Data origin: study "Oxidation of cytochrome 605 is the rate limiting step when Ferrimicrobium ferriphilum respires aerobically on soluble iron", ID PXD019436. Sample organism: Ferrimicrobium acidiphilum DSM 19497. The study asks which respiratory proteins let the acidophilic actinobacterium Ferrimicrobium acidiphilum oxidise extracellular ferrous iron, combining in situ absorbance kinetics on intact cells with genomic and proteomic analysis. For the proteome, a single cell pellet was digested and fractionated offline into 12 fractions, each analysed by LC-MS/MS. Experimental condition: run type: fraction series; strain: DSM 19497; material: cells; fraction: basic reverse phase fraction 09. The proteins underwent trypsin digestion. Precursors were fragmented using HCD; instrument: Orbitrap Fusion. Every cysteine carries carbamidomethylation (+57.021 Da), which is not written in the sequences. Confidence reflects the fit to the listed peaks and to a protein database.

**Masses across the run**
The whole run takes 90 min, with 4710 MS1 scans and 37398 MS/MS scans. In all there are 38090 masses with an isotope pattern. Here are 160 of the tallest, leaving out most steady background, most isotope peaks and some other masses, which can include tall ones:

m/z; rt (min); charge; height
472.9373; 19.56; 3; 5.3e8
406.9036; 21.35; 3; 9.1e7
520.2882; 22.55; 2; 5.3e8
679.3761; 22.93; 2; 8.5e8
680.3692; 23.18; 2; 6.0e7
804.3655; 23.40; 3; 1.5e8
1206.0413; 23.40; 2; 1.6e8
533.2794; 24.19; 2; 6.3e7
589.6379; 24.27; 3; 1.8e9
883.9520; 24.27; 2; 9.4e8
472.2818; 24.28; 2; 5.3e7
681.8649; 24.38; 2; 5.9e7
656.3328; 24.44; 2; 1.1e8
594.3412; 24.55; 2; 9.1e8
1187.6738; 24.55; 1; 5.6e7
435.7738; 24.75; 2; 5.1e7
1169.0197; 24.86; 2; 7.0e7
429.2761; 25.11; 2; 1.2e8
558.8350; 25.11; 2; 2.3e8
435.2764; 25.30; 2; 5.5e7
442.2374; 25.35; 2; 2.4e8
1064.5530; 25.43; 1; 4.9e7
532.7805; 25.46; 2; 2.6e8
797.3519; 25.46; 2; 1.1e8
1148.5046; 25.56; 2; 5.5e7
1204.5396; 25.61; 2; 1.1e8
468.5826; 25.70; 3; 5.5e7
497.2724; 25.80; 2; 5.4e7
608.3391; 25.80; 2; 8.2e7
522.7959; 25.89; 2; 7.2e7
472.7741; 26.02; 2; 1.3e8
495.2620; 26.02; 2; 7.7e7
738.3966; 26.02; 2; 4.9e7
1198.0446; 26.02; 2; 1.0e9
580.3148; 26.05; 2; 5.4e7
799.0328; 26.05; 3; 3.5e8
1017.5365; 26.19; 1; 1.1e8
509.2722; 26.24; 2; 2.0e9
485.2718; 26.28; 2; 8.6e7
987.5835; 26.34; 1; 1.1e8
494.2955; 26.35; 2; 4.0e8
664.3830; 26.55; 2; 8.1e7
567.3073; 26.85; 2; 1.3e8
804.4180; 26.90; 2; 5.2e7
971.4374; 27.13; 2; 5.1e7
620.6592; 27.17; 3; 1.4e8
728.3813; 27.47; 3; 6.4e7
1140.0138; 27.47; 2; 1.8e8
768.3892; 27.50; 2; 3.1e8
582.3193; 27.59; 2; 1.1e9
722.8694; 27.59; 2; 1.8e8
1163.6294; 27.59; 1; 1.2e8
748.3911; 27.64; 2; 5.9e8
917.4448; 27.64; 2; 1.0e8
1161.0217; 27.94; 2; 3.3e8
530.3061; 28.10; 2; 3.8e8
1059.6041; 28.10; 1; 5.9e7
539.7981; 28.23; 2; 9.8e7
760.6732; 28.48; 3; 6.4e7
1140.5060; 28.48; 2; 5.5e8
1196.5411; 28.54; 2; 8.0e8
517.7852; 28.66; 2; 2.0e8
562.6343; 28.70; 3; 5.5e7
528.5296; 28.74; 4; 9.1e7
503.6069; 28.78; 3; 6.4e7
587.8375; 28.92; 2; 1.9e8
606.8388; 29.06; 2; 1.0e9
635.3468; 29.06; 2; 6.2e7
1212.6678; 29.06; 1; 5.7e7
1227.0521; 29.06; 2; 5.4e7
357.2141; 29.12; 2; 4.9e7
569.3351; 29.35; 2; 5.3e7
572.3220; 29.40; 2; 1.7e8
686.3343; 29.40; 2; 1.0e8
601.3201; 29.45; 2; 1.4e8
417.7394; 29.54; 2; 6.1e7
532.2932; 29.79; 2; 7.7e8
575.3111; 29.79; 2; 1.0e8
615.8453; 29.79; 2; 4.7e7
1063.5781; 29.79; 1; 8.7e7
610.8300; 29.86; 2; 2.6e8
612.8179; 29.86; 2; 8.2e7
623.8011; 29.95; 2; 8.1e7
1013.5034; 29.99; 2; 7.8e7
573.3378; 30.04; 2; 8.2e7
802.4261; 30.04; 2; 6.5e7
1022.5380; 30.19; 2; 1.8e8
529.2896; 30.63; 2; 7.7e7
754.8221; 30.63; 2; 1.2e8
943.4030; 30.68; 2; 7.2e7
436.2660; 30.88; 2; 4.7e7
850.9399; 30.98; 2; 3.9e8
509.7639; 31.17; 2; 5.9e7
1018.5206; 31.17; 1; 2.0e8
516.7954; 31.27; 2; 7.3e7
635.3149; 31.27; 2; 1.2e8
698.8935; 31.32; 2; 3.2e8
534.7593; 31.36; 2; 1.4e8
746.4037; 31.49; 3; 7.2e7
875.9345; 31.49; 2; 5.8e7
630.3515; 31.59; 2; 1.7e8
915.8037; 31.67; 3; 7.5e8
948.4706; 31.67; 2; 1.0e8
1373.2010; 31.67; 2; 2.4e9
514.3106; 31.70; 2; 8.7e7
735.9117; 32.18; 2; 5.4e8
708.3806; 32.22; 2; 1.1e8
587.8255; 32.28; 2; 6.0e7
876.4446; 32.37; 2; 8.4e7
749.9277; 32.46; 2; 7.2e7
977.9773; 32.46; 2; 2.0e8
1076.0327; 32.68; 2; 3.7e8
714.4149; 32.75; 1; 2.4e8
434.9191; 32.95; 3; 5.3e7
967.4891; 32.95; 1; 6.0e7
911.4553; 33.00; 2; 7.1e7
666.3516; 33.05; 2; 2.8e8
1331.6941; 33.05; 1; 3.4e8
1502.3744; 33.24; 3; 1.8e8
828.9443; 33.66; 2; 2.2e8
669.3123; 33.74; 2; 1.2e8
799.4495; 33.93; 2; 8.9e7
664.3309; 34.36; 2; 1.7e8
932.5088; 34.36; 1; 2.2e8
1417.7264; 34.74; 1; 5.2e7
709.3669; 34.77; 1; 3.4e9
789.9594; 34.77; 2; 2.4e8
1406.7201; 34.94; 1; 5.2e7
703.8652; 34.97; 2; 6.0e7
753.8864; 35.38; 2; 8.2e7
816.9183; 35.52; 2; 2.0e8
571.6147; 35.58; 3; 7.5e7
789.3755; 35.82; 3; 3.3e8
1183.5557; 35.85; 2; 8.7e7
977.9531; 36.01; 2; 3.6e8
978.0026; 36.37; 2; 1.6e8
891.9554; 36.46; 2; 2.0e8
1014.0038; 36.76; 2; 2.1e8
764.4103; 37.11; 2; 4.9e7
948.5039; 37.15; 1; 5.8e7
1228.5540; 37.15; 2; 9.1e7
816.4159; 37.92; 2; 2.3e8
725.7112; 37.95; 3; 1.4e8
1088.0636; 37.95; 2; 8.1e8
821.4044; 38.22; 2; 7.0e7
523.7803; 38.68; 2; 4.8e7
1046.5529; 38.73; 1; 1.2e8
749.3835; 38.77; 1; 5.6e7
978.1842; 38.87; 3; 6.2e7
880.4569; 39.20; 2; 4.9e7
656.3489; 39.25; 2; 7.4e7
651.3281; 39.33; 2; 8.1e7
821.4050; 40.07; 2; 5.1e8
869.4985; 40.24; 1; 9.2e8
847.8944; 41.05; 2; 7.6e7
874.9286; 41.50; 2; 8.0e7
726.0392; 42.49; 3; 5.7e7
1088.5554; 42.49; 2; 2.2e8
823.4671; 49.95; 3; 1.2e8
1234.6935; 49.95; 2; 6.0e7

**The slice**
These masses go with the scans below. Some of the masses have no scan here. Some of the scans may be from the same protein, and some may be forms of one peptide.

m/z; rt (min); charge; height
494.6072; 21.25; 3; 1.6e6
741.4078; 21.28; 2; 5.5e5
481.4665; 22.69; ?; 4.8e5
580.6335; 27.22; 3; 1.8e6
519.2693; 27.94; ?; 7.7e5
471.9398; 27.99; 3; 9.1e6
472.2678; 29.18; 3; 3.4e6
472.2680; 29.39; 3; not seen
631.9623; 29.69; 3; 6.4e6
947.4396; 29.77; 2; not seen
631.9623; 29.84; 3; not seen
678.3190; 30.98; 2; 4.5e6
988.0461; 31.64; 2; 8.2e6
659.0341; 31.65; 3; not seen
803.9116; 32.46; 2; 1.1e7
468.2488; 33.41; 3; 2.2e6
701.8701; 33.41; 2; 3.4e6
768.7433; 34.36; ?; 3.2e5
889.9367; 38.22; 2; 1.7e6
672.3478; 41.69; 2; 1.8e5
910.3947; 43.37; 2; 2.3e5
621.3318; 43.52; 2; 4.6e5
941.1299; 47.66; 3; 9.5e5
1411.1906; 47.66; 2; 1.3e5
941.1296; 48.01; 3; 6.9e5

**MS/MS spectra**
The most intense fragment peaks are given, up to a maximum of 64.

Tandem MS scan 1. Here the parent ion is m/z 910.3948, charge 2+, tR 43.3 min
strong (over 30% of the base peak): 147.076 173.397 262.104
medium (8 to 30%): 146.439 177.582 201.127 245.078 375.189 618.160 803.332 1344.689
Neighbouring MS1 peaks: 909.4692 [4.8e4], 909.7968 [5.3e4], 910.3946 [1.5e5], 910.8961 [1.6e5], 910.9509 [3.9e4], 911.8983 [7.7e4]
Possible identities: {"WFTADEAQEYGFIDQ": "60%"}
From: ATP-dependent Clp protease proteolytic subunit (clpP1, A0A0D8FVW7), if the peptide is right
Labelled peaks: 147.076 is y1, 245.078 is y2-NH3, 262.104 is y2, 375.189 is y3, 803.332 is b7-H2O

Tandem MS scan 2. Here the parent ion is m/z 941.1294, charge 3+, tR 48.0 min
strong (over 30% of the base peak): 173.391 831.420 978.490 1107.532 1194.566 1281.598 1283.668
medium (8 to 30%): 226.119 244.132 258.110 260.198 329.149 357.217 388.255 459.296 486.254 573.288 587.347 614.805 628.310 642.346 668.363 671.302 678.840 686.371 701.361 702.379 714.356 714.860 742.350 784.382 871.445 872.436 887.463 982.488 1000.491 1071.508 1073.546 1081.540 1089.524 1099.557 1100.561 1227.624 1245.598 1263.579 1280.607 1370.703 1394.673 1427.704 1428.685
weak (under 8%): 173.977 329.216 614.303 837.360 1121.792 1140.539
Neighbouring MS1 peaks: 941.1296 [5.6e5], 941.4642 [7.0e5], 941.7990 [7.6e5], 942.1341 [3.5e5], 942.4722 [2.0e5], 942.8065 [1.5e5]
Possible identities: {"ATAIESINAEVQEALSSQ(+0.98)FEDQAGAIK": "99%"}
From: Polyribonucleotide nucleotidyltransferase (pnp, A0A0D8FYI0)
Labelled peaks: 226.119 is b3-H2O, 244.132 is b3, 258.110 is int QE, 260.198 is y2, 329.149 is int QEA, 329.216 is a4, 357.217 is b4, 388.255 is y4, 459.296 is y5, 486.254 is b5, 573.288 is b6, 587.347 is y6, 668.363 is b7-H2O, 686.371 is b7, 702.379 is y7, 831.420 is y8, 871.445 is b9, 978.490 is y9, 982.488 is b10-H2O, 1000.491 is b10, 1089.524 is y10-H2O, 1099.557 is b11, 1100.561 is b11 M+1, 1107.532 is y10, 1194.566 is y11, 1227.624 is b12, 1263.579 is y12-H2O, 1281.598 is y12, 1394.673 is y13, 1427.704 is b14

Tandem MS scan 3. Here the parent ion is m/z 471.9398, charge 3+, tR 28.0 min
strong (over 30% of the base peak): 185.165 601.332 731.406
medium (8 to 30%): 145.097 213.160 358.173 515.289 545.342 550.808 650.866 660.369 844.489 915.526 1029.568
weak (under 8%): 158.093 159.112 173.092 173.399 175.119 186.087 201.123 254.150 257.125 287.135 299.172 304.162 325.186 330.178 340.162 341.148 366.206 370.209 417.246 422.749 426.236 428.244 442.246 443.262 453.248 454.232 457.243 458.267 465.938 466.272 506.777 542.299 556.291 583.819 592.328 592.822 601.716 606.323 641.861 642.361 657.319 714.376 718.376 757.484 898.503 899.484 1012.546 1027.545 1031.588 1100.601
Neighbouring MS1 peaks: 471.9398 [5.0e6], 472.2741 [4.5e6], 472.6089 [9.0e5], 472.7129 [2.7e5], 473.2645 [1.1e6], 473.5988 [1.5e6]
Possible identities: {"LVTANAIADKLER": "99%"}
From: Polyribonucleotide nucleotidyltransferase (pnp, A0A0D8FYI0)
Labelled peaks: 145.097 is int TA-CO, 158.093 is y1-NH3, 173.092 is int TA, 175.119 is y1, 185.165 is a2, 186.087 is int AN, 201.123 is int VT, 213.160 is b2, 257.125 is int ANA, 287.135 is y2-NH3, 299.172 is int NAI, 304.162 is y2, 358.173 is int TANA, 366.206 is y6²⁺, 370.209 is int ANAI, 417.246 is y3, 422.749 is y7²⁺, 458.267 is y8²⁺, 465.938 is precursor-H2O³⁺, 466.272 is precursor-H2O³⁺ M+1, 506.777 is y9-NH3²⁺, 515.289 is y9²⁺, 542.299 is y10-NH3²⁺, 545.342 is y4, 550.808 is y10²⁺, 592.328 is y11-H2O²⁺, 592.822 is y11-NH3²⁺, 601.332 is y11²⁺, 641.861 is y12-H2O²⁺, 642.361 is y5-H2O, 650.866 is y12²⁺, 660.369 is y5, 714.376 is y6-NH3, 731.406 is y6, 844.489 is y7, 898.503 is y8-NH3, 915.526 is y8, 1012.546 is y9-NH3, 1029.568 is y9, 1100.601 is y10

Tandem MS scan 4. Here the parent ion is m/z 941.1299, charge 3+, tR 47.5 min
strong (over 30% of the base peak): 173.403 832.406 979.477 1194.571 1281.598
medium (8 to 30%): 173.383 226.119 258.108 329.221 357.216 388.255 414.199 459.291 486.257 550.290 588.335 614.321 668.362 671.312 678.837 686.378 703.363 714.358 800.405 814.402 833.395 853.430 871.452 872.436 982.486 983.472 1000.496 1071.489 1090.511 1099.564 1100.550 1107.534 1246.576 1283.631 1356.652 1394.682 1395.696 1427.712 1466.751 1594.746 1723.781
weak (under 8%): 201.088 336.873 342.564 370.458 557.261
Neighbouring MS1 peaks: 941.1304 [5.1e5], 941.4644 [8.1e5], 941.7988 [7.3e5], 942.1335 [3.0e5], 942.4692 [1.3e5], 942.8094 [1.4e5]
The same precursor as scan 2 and at about the same time. A modification may sit on another residue here, which would move the fragments between the two sites. Shared peaks include that scan's b11, b14, y4, y5, y10, y11, y12 and y13.
Possible identities: {"ATAIESINAEVQEALSSQFEDQ(+0.98)AGAIK": "99%"}
From: Polyribonucleotide nucleotidyltransferase (pnp, A0A0D8FYI0)
Labelled peaks: 201.088 is int AE, 226.119 is b3-H2O, 258.108 is int QE, 329.221 is a4, 357.216 is b4, 388.255 is y4, 414.199 is int NAEV, 459.291 is y5, 486.257 is b5, 588.335 is y6, 668.362 is b7-H2O, 686.378 is b7, 703.363 is y7, 814.402 is y8-H2O, 832.406 is y8, 871.452 is b9, 979.477 is y9, 982.486 is b10-H2O, 983.472 is b10-NH3, 1000.496 is b10, 1090.511 is y10-NH3, 1099.564 is b11, 1107.534 is y10, 1194.571 is y11, 1281.598 is y12, 1356.652 is b13, 1394.682 is y13, 1395.696 is y13 M+1, 1427.712 is b14, 1594.746 is y15

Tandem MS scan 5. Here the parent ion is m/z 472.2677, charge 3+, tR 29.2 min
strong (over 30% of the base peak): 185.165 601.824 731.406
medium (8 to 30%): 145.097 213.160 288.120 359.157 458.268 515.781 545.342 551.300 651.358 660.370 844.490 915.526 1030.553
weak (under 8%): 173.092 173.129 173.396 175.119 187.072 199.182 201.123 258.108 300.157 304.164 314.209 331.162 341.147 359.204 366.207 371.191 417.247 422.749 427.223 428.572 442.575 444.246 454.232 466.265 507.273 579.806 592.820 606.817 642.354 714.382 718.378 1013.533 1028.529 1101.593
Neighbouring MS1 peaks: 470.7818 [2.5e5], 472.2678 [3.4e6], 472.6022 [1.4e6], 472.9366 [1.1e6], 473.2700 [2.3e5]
Compared with scan 3, this peptide measures about 0.98 Da heavier. Recurring here: scan 3's y4, y5, y6, y6²⁺, y7, y7²⁺, y8 and y8²⁺. Shifted by that mass, divided by the ion's charge: scan 3's y9 to 1030.553, y9²⁺ to 515.781, y10 to 1101.593, y10²⁺ to 551.300, y11²⁺ to 601.824.
Possible identities: {"LVTAN(+0.98)AIADKLER": "99%"}
From: Polyribonucleotide nucleotidyltransferase (pnp, A0A0D8FYI0)
Labelled peaks: 145.097 is int TA-CO, 173.092 is int TA, 173.129 is int VT-CO, 175.119 is y1, 185.165 is a2, 187.072 is int AN(+0.98), 201.123 is int VT, 213.160 is b2, 258.108 is int AN(+0.98)A, 288.120 is int TAN(+0.98), 300.157 is int N(+0.98)AI, 304.164 is y2, 314.209 is b3, 359.157 is int TAN(+0.98)A, 366.207 is y6²⁺, 371.191 is int AN(+0.98)AI, 417.247 is y3, 422.749 is y7²⁺, 458.268 is y8²⁺, 466.265 is precursor-H2O³⁺, 507.273 is y9-NH3²⁺, 515.781 is y9²⁺, 545.342 is y4, 551.300 is y10²⁺, 592.820 is y11-H2O²⁺, 601.824 is y11²⁺, 642.354 is y5-H2O, 651.358 is y12²⁺, 660.370 is y5, 714.382 is y6-NH3, 731.406 is y6, 844.490 is y7, 915.526 is y8, 1013.533 is y9-NH3, 1030.553 is y9, 1101.593 is y10

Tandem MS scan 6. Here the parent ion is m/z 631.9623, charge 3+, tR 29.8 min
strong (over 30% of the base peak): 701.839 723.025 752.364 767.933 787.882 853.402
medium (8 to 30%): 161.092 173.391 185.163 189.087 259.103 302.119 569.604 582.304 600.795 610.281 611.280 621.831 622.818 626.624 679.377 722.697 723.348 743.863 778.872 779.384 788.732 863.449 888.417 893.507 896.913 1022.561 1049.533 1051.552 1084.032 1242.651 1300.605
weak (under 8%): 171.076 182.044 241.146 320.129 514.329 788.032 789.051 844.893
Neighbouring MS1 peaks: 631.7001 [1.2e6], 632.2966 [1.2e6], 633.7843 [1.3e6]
Possible identities: {"TSMATCGYETIKEFQK": "99%"}
From: Putative oxidoreductase (FEAC_05060, A0A0D8FWX2)
Labelled peaks: 161.092 is a2, 171.076 is b2-H2O, 189.087 is b2, 302.119 is b3-H2O, 320.129 is b3, 621.831 is y10²⁺, 679.377 is y5, 701.839 is y11²⁺, 752.364 is y12²⁺, 778.872 is y13-H2O²⁺, 787.882 is y13²⁺, 844.893 is y14-NH3²⁺, 853.402 is y14²⁺, 888.417 is y15-NH3²⁺, 893.507 is y7, 896.913 is y15²⁺, 1022.561 is y8, 1242.651 is y10

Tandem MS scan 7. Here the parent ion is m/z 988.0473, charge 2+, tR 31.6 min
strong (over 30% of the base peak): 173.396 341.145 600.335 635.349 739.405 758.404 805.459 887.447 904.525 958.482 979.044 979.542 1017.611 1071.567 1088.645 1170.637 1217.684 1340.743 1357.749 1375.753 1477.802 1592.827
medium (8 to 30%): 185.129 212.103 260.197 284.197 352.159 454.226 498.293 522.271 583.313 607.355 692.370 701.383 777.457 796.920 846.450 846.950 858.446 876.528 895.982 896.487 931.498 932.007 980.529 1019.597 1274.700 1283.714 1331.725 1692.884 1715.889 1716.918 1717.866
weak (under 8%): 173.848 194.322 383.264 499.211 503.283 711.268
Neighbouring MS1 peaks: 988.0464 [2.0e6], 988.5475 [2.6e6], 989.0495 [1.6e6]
Possible identities: {"IAVVDHGLVIAEGTPNELK": "99%"}
From: Daunorubicin/doxorubicin resistance ATP-binding protein DrrA (drrA1, A0A0D8FWB1)
Labelled peaks: 185.129 is b2, 212.103 is int PN, 260.197 is y2, 284.197 is b3, 341.145 is int PNE, 352.159 is int VDH, 383.264 is b4, 498.293 is b5, 503.283 is y4, 583.313 is y5-NH3, 600.335 is y5, 607.355 is a6, 635.349 is b6, 692.370 is b7, 701.383 is y6, 739.405 is y14²⁺, 758.404 is y7, 777.457 is a8, 796.920 is y15²⁺, 805.459 is b8, 846.450 is y16²⁺, 846.950 is y16²⁺ M+1, 858.446 is b17²⁺, 876.528 is a9, 887.447 is y8, 895.982 is y17²⁺, 896.487 is y17²⁺ M+1, 904.525 is b9, 931.498 is y18²⁺, 932.007 is y18²⁺ M+1, 958.482 is y9, 979.044 is precursor-H2O²⁺, 979.542 is precursor-NH3²⁺, 1017.611 is b10, 1071.567 is y10, 1088.645 is b11, 1170.637 is y11, 1217.684 is b12, 1274.700 is b13, 1283.714 is y12, 1340.743 is y13, 1357.749 is b14-H2O, 1375.753 is b14, 1477.802 is y14, 1592.827 is y15, 1715.889 is b17

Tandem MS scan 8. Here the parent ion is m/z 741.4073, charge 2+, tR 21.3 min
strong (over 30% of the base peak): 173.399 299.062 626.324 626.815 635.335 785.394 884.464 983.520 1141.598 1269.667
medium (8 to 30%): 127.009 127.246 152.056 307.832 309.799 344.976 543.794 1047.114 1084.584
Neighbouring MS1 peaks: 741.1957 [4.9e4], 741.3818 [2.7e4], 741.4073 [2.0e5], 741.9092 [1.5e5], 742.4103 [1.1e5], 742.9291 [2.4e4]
Possible identities: {"VIQGTVVSAEHVSR": "90%"}
From: Putative oxidoreductase (FEAC_05060, A0A0D8FWX2)
Labelled peaks: 626.324 is y12-H2O²⁺, 626.815 is y12-NH3²⁺, 635.335 is y12²⁺, 785.394 is y7, 884.464 is y8, 983.520 is y9, 1084.584 is y10, 1141.598 is y11, 1269.667 is y12

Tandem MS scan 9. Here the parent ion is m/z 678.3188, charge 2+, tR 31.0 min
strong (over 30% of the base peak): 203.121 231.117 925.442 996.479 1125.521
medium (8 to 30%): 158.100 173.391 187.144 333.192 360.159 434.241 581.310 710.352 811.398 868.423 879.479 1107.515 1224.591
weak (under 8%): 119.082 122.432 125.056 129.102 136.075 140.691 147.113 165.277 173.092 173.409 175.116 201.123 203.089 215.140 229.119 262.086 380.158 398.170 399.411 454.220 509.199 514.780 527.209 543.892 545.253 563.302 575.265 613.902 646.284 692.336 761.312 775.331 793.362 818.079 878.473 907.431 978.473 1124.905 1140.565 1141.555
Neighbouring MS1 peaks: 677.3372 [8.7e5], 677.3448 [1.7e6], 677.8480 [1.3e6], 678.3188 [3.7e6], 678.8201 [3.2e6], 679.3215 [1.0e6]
Possible identities: {"MVEAGGTEFTWK": "99%"}
From: Polyribonucleotide nucleotidyltransferase (pnp, A0A0D8FYI0)
Labelled peaks: 129.102 is y1-H2O, 147.113 is y1, 201.123 is int VE-CO, 203.121 is a2, 229.119 is int VE, 231.117 is b2, 333.192 is y2, 360.159 is b3, 434.241 is y3, 454.220 is y8-H2O²⁺, 563.302 is y4-H2O, 581.310 is y4, 646.284 is b7, 692.336 is y5-H2O, 710.352 is y5, 775.331 is b8, 811.398 is y6, 868.423 is y7, 907.431 is y8-H2O, 925.442 is y8, 978.473 is y9-H2O, 996.479 is y9, 1107.515 is y10-H2O, 1125.521 is y10, 1224.591 is y11

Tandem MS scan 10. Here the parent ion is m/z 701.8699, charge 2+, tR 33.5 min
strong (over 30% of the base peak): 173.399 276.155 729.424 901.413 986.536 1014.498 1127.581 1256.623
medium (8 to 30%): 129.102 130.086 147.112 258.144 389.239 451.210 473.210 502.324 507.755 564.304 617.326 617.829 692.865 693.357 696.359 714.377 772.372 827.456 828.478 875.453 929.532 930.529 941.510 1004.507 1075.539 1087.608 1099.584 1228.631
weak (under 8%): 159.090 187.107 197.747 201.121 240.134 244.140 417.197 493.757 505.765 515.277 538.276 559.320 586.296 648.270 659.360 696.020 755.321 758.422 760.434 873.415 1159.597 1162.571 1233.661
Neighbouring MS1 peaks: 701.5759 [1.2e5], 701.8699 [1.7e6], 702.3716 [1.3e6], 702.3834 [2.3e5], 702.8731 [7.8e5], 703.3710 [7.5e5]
Possible identities: {"SRNDLWEIIEK": "99%"}
From: Daunorubicin/doxorubicin resistance ATP-binding protein DrrA (drrA1, A0A0D8FWB1)
Labelled peaks: 129.102 is y1-H2O, 130.086 is y1-NH3, 147.112 is y1, 159.090 is imm(W), 244.140 is b2, 258.144 is y2-H2O, 276.155 is y2, 389.239 is y3, 451.210 is b7²⁺, 473.210 is b4, 502.324 is y4, 507.755 is b8²⁺, 586.296 is b5, 692.865 is precursor-H2O²⁺, 693.357 is precursor-NH3²⁺, 772.372 is b6, 873.415 is a7, 901.413 is b7, 930.529 is y7, 1014.498 is b8, 1099.584 is a9, 1127.581 is b9, 1159.597 is y9, 1228.631 is a10, 1256.623 is b10

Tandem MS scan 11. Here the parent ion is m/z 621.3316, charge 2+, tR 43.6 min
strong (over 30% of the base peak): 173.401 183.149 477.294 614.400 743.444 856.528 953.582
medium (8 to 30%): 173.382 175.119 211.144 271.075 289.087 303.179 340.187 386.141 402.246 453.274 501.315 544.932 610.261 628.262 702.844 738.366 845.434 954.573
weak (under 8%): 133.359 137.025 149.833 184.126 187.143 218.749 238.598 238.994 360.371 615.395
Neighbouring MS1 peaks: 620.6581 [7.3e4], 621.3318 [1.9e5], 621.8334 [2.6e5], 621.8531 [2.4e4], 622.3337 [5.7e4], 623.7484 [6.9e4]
Possible identities: {"(+27.99)-MEPIELVVQR": "85%"}
From: GtrA-like protein (FEAC_03070, A0A0D8FXJ6)
Labelled peaks: 175.119 is y1, 183.149 is int PI-CO, 211.144 is int PI, 271.075 is b2-H2O, 289.087 is b2, 303.179 is y2, 340.187 is int EPI, 386.141 is b3, 402.246 is y3, 453.274 is int PIEL, 477.294 is y8²⁺, 501.315 is y4, 610.261 is b5-H2O, 614.400 is y5, 628.262 is b5, 743.444 is y6, 856.528 is y7, 953.582 is y8

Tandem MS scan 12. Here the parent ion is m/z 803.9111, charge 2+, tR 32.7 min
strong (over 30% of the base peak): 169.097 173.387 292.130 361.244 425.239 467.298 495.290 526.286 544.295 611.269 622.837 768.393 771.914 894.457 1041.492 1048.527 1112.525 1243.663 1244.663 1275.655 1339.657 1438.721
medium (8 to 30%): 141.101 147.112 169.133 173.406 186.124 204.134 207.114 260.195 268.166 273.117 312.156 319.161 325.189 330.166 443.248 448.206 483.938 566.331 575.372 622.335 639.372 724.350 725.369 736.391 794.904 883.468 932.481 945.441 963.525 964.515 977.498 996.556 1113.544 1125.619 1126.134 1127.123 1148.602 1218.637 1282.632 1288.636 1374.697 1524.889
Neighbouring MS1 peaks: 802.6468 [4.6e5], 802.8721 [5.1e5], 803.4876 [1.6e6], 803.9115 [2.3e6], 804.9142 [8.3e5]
Possible identities: {"APVGGIAM(+15.99)GLIYEDGK": "99%"}
From: Polyribonucleotide nucleotidyltransferase (pnp, A0A0D8FYI0)
Labelled peaks: 141.101 is a2, 147.112 is y1, 169.097 is b2, 186.124 is y2-H2O, 204.134 is y2, 268.166 is b3, 319.161 is y3, 325.189 is b4, 448.206 is y4, 467.298 is a6, 495.290 is b6, 566.331 is b7, 611.269 is y5, 724.350 is y6, 736.391 is y15-CH4SO²⁺, 768.393 is y15²⁺, 771.914 is precursor-CH4SO²⁺, 794.904 is precursor-H2O²⁺, 883.468 is b10, 894.457 is y8, 977.498 is y9-CH4SO, 996.556 is b11, 1041.492 is y9, 1048.527 is y10-CH4SO, 1112.525 is y10, 1218.637 is y12-CH4SO, 1275.655 is y13-CH4SO, 1282.632 is y12, 1339.657 is y13, 1438.721 is y14

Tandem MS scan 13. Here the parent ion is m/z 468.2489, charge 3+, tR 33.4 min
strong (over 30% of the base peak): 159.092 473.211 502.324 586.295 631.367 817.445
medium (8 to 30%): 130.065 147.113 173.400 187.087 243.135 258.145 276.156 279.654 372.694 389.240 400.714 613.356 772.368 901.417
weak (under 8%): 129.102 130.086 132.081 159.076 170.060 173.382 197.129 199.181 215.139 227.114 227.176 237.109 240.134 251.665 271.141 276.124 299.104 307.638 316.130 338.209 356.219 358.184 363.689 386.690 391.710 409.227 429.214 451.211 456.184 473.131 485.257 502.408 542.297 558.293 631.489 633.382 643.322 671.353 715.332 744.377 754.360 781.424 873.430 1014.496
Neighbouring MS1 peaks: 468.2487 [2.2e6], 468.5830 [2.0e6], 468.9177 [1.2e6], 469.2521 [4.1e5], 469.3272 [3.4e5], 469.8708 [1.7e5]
Same neutral mass as scan 10, at another charge and at about the same time. Shared peaks include that scan's b6, b7, b7²⁺, b8, y1, y2, y3 and y4.
Possible identities: {"SRNDLWEIIEK": "99%"}
From: Daunorubicin/doxorubicin resistance ATP-binding protein DrrA (drrA1, A0A0D8FWB1)
Labelled peaks: 129.102 is y1-H2O, 130.086 is y1-NH3, 147.113 is y1, 159.092 is imm(W), 199.181 is int II-CO, 215.139 is int EI-CO, 227.114 is b2-NH3, 227.176 is int II, 237.109 is b4²⁺, 243.135 is int EI, 251.665 is y4²⁺, 258.145 is y2-H2O, 276.156 is y2, 316.130 is int WE, 338.209 is int EII-H2O, 356.219 is int EII, 358.184 is b3, 386.690 is b6²⁺, 389.240 is y3, 400.714 is y6-NH3²⁺, 409.227 is y6²⁺, 429.214 is int LWE, 451.211 is b7²⁺, 456.184 is b4-NH3, 473.211 is b4, 502.324 is y4, 542.297 is int LWEI, 586.295 is b5, 613.356 is y5-H2O, 631.367 is y5, 744.377 is a6, 754.360 is b6-H2O, 772.368 is b6, 817.445 is y6, 901.417 is b7, 1014.496 is b8

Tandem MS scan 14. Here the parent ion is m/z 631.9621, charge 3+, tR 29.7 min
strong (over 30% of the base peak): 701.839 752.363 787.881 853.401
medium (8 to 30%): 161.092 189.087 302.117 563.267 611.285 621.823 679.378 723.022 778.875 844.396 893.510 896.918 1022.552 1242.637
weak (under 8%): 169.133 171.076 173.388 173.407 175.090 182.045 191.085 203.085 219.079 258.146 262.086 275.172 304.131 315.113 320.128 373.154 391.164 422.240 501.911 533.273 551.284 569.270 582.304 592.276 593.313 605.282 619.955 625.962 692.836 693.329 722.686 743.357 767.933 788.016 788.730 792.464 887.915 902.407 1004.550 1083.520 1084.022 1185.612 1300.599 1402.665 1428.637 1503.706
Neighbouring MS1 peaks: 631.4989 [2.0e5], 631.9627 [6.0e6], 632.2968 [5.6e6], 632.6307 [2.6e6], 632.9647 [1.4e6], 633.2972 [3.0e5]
Same precursor as scan 6 and at about the same time. Recurring here: that scan's y8, y10, y10²⁺, y11²⁺, y12²⁺, y13²⁺, y14²⁺ and y15²⁺.
Possible identities: {"TSMATCGYETIKEFQK": "99%"}
From: Putative oxidoreductase (FEAC_05060, A0A0D8FWX2)
Labelled peaks: 161.092 is a2, 171.076 is b2-H2O, 175.090 is int MA-CO, 189.087 is b2, 191.085 is int SM-CO, 203.085 is int MA, 219.079 is int SM, 258.146 is y2-NH3, 262.086 is int TC, 275.172 is y2, 302.117 is b3-H2O, 304.131 is int MAT, 320.128 is b3, 373.154 is b4-H2O, 391.164 is b4, 422.240 is y3, 533.273 is y4-H2O, 551.284 is y4, 569.270 is y14³⁺, 593.313 is y9²⁺, 621.823 is y10²⁺, 625.962 is precursor-H2O³⁺, 679.378 is y5, 692.836 is y11-H2O²⁺, 693.329 is y11-NH3²⁺, 701.839 is y11²⁺, 743.357 is y12-H2O²⁺, 752.363 is y12²⁺, 778.875 is y13-H2O²⁺, 787.881 is y13²⁺, 792.464 is y6, 844.396 is y14-H2O²⁺, 853.401 is y14²⁺, 887.915 is y15-H2O²⁺, 893.510 is y7, 896.918 is y15²⁺, 1004.550 is y8-H2O, 1022.552 is y8, 1185.612 is y9, 1242.637 is y10, 1402.665 is y11, 1503.706 is y12

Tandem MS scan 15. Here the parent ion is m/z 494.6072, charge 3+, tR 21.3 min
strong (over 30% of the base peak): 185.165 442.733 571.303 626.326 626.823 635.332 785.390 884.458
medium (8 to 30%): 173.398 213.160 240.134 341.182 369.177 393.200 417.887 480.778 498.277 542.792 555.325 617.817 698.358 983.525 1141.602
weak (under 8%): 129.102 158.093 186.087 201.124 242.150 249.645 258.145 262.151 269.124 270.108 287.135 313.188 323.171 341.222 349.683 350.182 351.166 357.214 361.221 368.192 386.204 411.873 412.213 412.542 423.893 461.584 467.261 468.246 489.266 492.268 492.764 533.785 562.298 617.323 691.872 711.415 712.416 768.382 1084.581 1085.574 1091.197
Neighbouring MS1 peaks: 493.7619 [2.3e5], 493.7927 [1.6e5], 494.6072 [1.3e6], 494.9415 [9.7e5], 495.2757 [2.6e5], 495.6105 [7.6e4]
The same neutral mass as scan 8, in a different charge state and at about the same time. Shared peaks include scan 8's y7, y8, y9, y10, y11 and y12²⁺.
Possible identities: {"VIQGTVVSAEHVSR": "99%"}
From: Putative oxidoreductase (FEAC_05060, A0A0D8FWX2)
Labelled peaks: 158.093 is y1-NH3, 185.165 is a2, 186.087 is int QG, 201.124 is int TV, 213.160 is b2, 240.134 is int GTV-H2O, 242.150 is int IQ, 249.645 is y4²⁺, 258.145 is int GTV, 262.151 is y2, 269.124 is int QGT-H2O, 287.135 is int QGT, 341.222 is b3, 349.683 is y6²⁺, 357.214 is int GTVV, 361.221 is y3, 386.204 is int QGTV, 393.200 is y7²⁺, 423.893 is y12³⁺, 442.733 is y8²⁺, 461.584 is y13³⁺, 492.268 is y9²⁺, 498.277 is y4, 533.785 is y10-H2O²⁺, 542.792 is y10²⁺, 562.298 is y11-H2O²⁺, 571.303 is y11²⁺, 626.326 is y12-H2O²⁺, 626.823 is y12-NH3²⁺, 635.332 is y12²⁺, 691.872 is y13²⁺, 698.358 is y6, 785.390 is y7, 884.458 is y8, 983.525 is y9, 1084.581 is y10, 1141.602 is y11

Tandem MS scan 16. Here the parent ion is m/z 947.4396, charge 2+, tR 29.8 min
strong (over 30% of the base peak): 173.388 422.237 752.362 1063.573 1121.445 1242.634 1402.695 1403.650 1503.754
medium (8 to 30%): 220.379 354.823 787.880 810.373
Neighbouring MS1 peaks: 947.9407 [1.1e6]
The same neutral mass as scan 14, at another charge and at about the same time. The peaks in common include scan 14's y3, y10, y12²⁺ and y13²⁺.
Possible identities: {"TSMATCGYETIKEFQK": "90%"}
From: Putative oxidoreductase (FEAC_05060, A0A0D8FWX2)
Labelled peaks: 422.237 is y3, 752.362 is y12²⁺, 787.880 is y13²⁺, 1242.634 is y10

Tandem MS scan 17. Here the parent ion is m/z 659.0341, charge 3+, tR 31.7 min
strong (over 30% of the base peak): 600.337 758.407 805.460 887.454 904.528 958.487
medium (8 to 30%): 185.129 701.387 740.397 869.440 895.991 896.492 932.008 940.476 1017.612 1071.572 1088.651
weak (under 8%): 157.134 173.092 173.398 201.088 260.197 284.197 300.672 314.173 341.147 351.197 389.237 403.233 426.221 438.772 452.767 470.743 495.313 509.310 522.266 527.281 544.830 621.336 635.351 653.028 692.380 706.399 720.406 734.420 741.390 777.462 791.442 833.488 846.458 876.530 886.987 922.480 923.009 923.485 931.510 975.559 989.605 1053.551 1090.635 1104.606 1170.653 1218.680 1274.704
Same neutral mass as scan 7, in a different charge state and at about the same time. The peaks in common include that scan's y7, y8, y9, y10, y11, y16²⁺, y17²⁺ and y18²⁺.
Possible identities: {"IAVVDHGLVIAEGTPNELK": "99%"}
From: Daunorubicin/doxorubicin resistance ATP-binding protein DrrA (drrA1, A0A0D8FWB1)
Labelled peaks: 157.134 is a2, 173.092 is int AE-CO, 185.129 is b2, 201.088 is int AE, 260.197 is y2, 284.197 is b3, 300.672 is y5²⁺, 314.173 is int VVD, 341.147 is int PNE, 351.197 is y6²⁺, 389.237 is y3, 403.233 is b8²⁺, 452.767 is b9²⁺, 470.743 is y9-H2O²⁺, 509.310 is b10²⁺, 527.281 is y10-H2O²⁺, 544.830 is b11²⁺, 600.337 is y5, 635.351 is b6, 653.028 is precursor-H2O³⁺, 692.380 is b7, 701.387 is y6, 740.397 is y7-H2O, 741.390 is y7-NH3, 758.407 is y7, 777.462 is a8, 805.460 is b8, 846.458 is y16²⁺, 869.440 is y8-H2O, 876.530 is a9, 886.987 is y17-H2O²⁺, 887.454 is y8, 895.991 is y17²⁺, 896.492 is y17²⁺ M+1, 904.528 is b9, 931.510 is y18²⁺, 932.008 is y18²⁺ M+1, 940.476 is y9-H2O, 958.487 is y9, 1017.612 is b10, 1053.551 is y10-H2O, 1071.572 is y10, 1088.651 is b11, 1170.653 is y11, 1274.704 is b13

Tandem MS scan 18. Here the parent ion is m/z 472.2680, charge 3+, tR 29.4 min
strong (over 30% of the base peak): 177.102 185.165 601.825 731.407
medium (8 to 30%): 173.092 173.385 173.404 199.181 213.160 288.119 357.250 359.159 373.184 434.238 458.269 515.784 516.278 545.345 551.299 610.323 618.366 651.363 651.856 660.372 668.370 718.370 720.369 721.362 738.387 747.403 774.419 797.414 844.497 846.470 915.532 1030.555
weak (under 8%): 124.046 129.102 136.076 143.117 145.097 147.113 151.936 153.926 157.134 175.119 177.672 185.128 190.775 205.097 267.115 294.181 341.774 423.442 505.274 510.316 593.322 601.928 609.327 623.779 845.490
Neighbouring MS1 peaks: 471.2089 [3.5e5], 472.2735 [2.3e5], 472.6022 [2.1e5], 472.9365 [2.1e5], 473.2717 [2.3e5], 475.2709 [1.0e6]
The same precursor as scan 5 and at about the same time. Shared peaks include that scan's y7, y8, y8²⁺, y9, y9²⁺, y10²⁺, y11²⁺ and y12²⁺.
Possible identities: {"LVTAN(+0.98)AIADKLER": "99%"}
From: Polyribonucleotide nucleotidyltransferase (pnp, A0A0D8FYI0)
Labelled peaks: 145.097 is int TA-CO, 157.134 is int AI-CO, 173.092 is int TA, 175.119 is y1, 185.128 is int AI, 185.165 is a2, 213.160 is b2, 288.119 is int TAN(+0.98), 359.159 is int TAN(+0.98)A, 458.269 is y8²⁺, 515.784 is y9²⁺, 545.345 is y4, 551.299 is y10²⁺, 601.825 is y11²⁺, 651.363 is y12²⁺, 660.372 is y5, 731.407 is y6, 844.497 is y7, 915.532 is y8, 1030.555 is y9

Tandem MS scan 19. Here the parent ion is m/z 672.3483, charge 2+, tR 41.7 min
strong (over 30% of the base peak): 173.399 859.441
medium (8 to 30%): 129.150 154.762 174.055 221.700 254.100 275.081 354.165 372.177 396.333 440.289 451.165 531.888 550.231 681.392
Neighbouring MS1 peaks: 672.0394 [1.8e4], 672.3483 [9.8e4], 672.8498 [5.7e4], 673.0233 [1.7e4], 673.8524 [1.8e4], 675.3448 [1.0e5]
Possible identities: {"ELEIPVIVGGCAS": "90%"}
From: Putative oxidoreductase (FEAC_05060, A0A0D8FWX2)
Labelled peaks: 275.081 is int GGC, 354.165 is b3-H2O, 372.177 is b3, 451.165 is y5, 550.231 is y6, 681.392 is b6, 859.441 is y9

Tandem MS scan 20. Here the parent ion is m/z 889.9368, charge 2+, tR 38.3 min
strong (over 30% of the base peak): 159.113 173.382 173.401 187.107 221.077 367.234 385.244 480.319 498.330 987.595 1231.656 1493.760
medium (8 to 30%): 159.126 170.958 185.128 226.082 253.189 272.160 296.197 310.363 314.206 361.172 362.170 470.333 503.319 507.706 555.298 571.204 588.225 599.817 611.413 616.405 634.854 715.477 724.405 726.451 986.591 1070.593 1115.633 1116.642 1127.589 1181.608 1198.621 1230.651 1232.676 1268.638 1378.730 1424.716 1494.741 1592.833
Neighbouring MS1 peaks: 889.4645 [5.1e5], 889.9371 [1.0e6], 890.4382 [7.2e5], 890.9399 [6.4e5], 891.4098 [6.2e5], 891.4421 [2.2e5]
Possible identities: {"LALSLIDENTGASSSVSD": "99%"}
From: Polyribonucleotide nucleotidyltransferase (pnp, A0A0D8FYI0)
Labelled peaks: 185.128 is b2, 221.077 is y2, 272.160 is int ALS, 296.197 is int LSL-H2O, 314.206 is int LSL, 361.172 is int SSSV, 367.234 is b4-H2O, 385.244 is b4, 470.333 is a5, 480.319 is b5-H2O, 498.330 is b5, 611.413 is b6, 726.451 is b7, 1070.593 is b10, 1127.589 is b11, 1181.608 is b12-NH3, 1198.621 is b12, 1268.638 is b13-NH3

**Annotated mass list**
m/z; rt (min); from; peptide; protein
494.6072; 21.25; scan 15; VIQGTVVSAEHVSR; Putative oxidoreductase (A0A0D8FWX2)
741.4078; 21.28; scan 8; VIQGTVVSAEHVSR; Putative oxidoreductase (A0A0D8FWX2)
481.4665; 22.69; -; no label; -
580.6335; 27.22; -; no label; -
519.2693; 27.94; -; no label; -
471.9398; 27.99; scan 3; LVTANAIADKLER; pnp
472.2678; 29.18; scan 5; LVTAN(+0.98)AIADKLER; pnp
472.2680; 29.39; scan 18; LVTAN(+0.98)AIADKLER; pnp
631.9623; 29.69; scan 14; TSMATCGYETIKEFQK; Putative oxidoreductase (A0A0D8FWX2)
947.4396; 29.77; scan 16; TSMATCGYETIKEFQK; Putative oxidoreductase (A0A0D8FWX2)
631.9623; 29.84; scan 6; TSMATCGYETIKEFQK; Putative oxidoreductase (A0A0D8FWX2)
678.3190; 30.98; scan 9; MVEAGGTEFTWK; pnp
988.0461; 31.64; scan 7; IAVVDHGLVIAEGTPNELK; drrA1
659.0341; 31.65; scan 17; IAVVDHGLVIAEGTPNELK; drrA1
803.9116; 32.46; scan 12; APVGGIAM(+15.99)GLIYEDGK; pnp
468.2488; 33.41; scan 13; SRNDLWEIIEK; drrA1
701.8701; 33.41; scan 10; SRNDLWEIIEK; drrA1
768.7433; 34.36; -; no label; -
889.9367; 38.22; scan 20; LALSLIDENTGASSSVSD; pnp
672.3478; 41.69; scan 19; ELEIPVIVGGCAS; Putative oxidoreductase (A0A0D8FWX2)
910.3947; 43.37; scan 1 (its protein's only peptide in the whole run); WFTADEAQEYGFIDQ (uncertain); clpP1, if the peptide is right (rests on one peptide)
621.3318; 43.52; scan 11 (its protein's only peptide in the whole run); (+27.99)-MEPIELVVQR; GtrA-like protein (A0A0D8FXJ6) (rests on one peptide)
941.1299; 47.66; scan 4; ATAIESINAEVQEALSSQFEDQ(+0.98)AGAIK; pnp
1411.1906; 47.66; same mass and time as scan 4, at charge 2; ATAIESINAEVQEALSSQFEDQ(+0.98)AGAIK; pnp
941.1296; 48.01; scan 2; ATAIESINAEVQEALSSQ(+0.98)FEDQAGAIK; pnp

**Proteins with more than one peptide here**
- Scans 2, 3, 4, 5, 9, 12, 18 and 20: 5 peptides of Polyribonucleotide nucleotidyltransferase (pnp, A0A0D8FYI0). These scans cover residues 196-207, 276-315, 480-495 and 712-729 of its 768 residues.
- Scans 6, 8, 14, 15, 16 and 19: 3 peptides of Putative oxidoreductase (FEAC_05060, A0A0D8FWX2). These scans cover residues 159-172, 185-197 and 346-361 of its 387 residues.
- Scans 7, 10, 13 and 17: 2 peptides of Daunorubicin/doxorubicin resistance ATP-binding protein DrrA (drrA1, A0A0D8FWB1). These scans cover residues 171-181 and 206-224 of its 318 residues.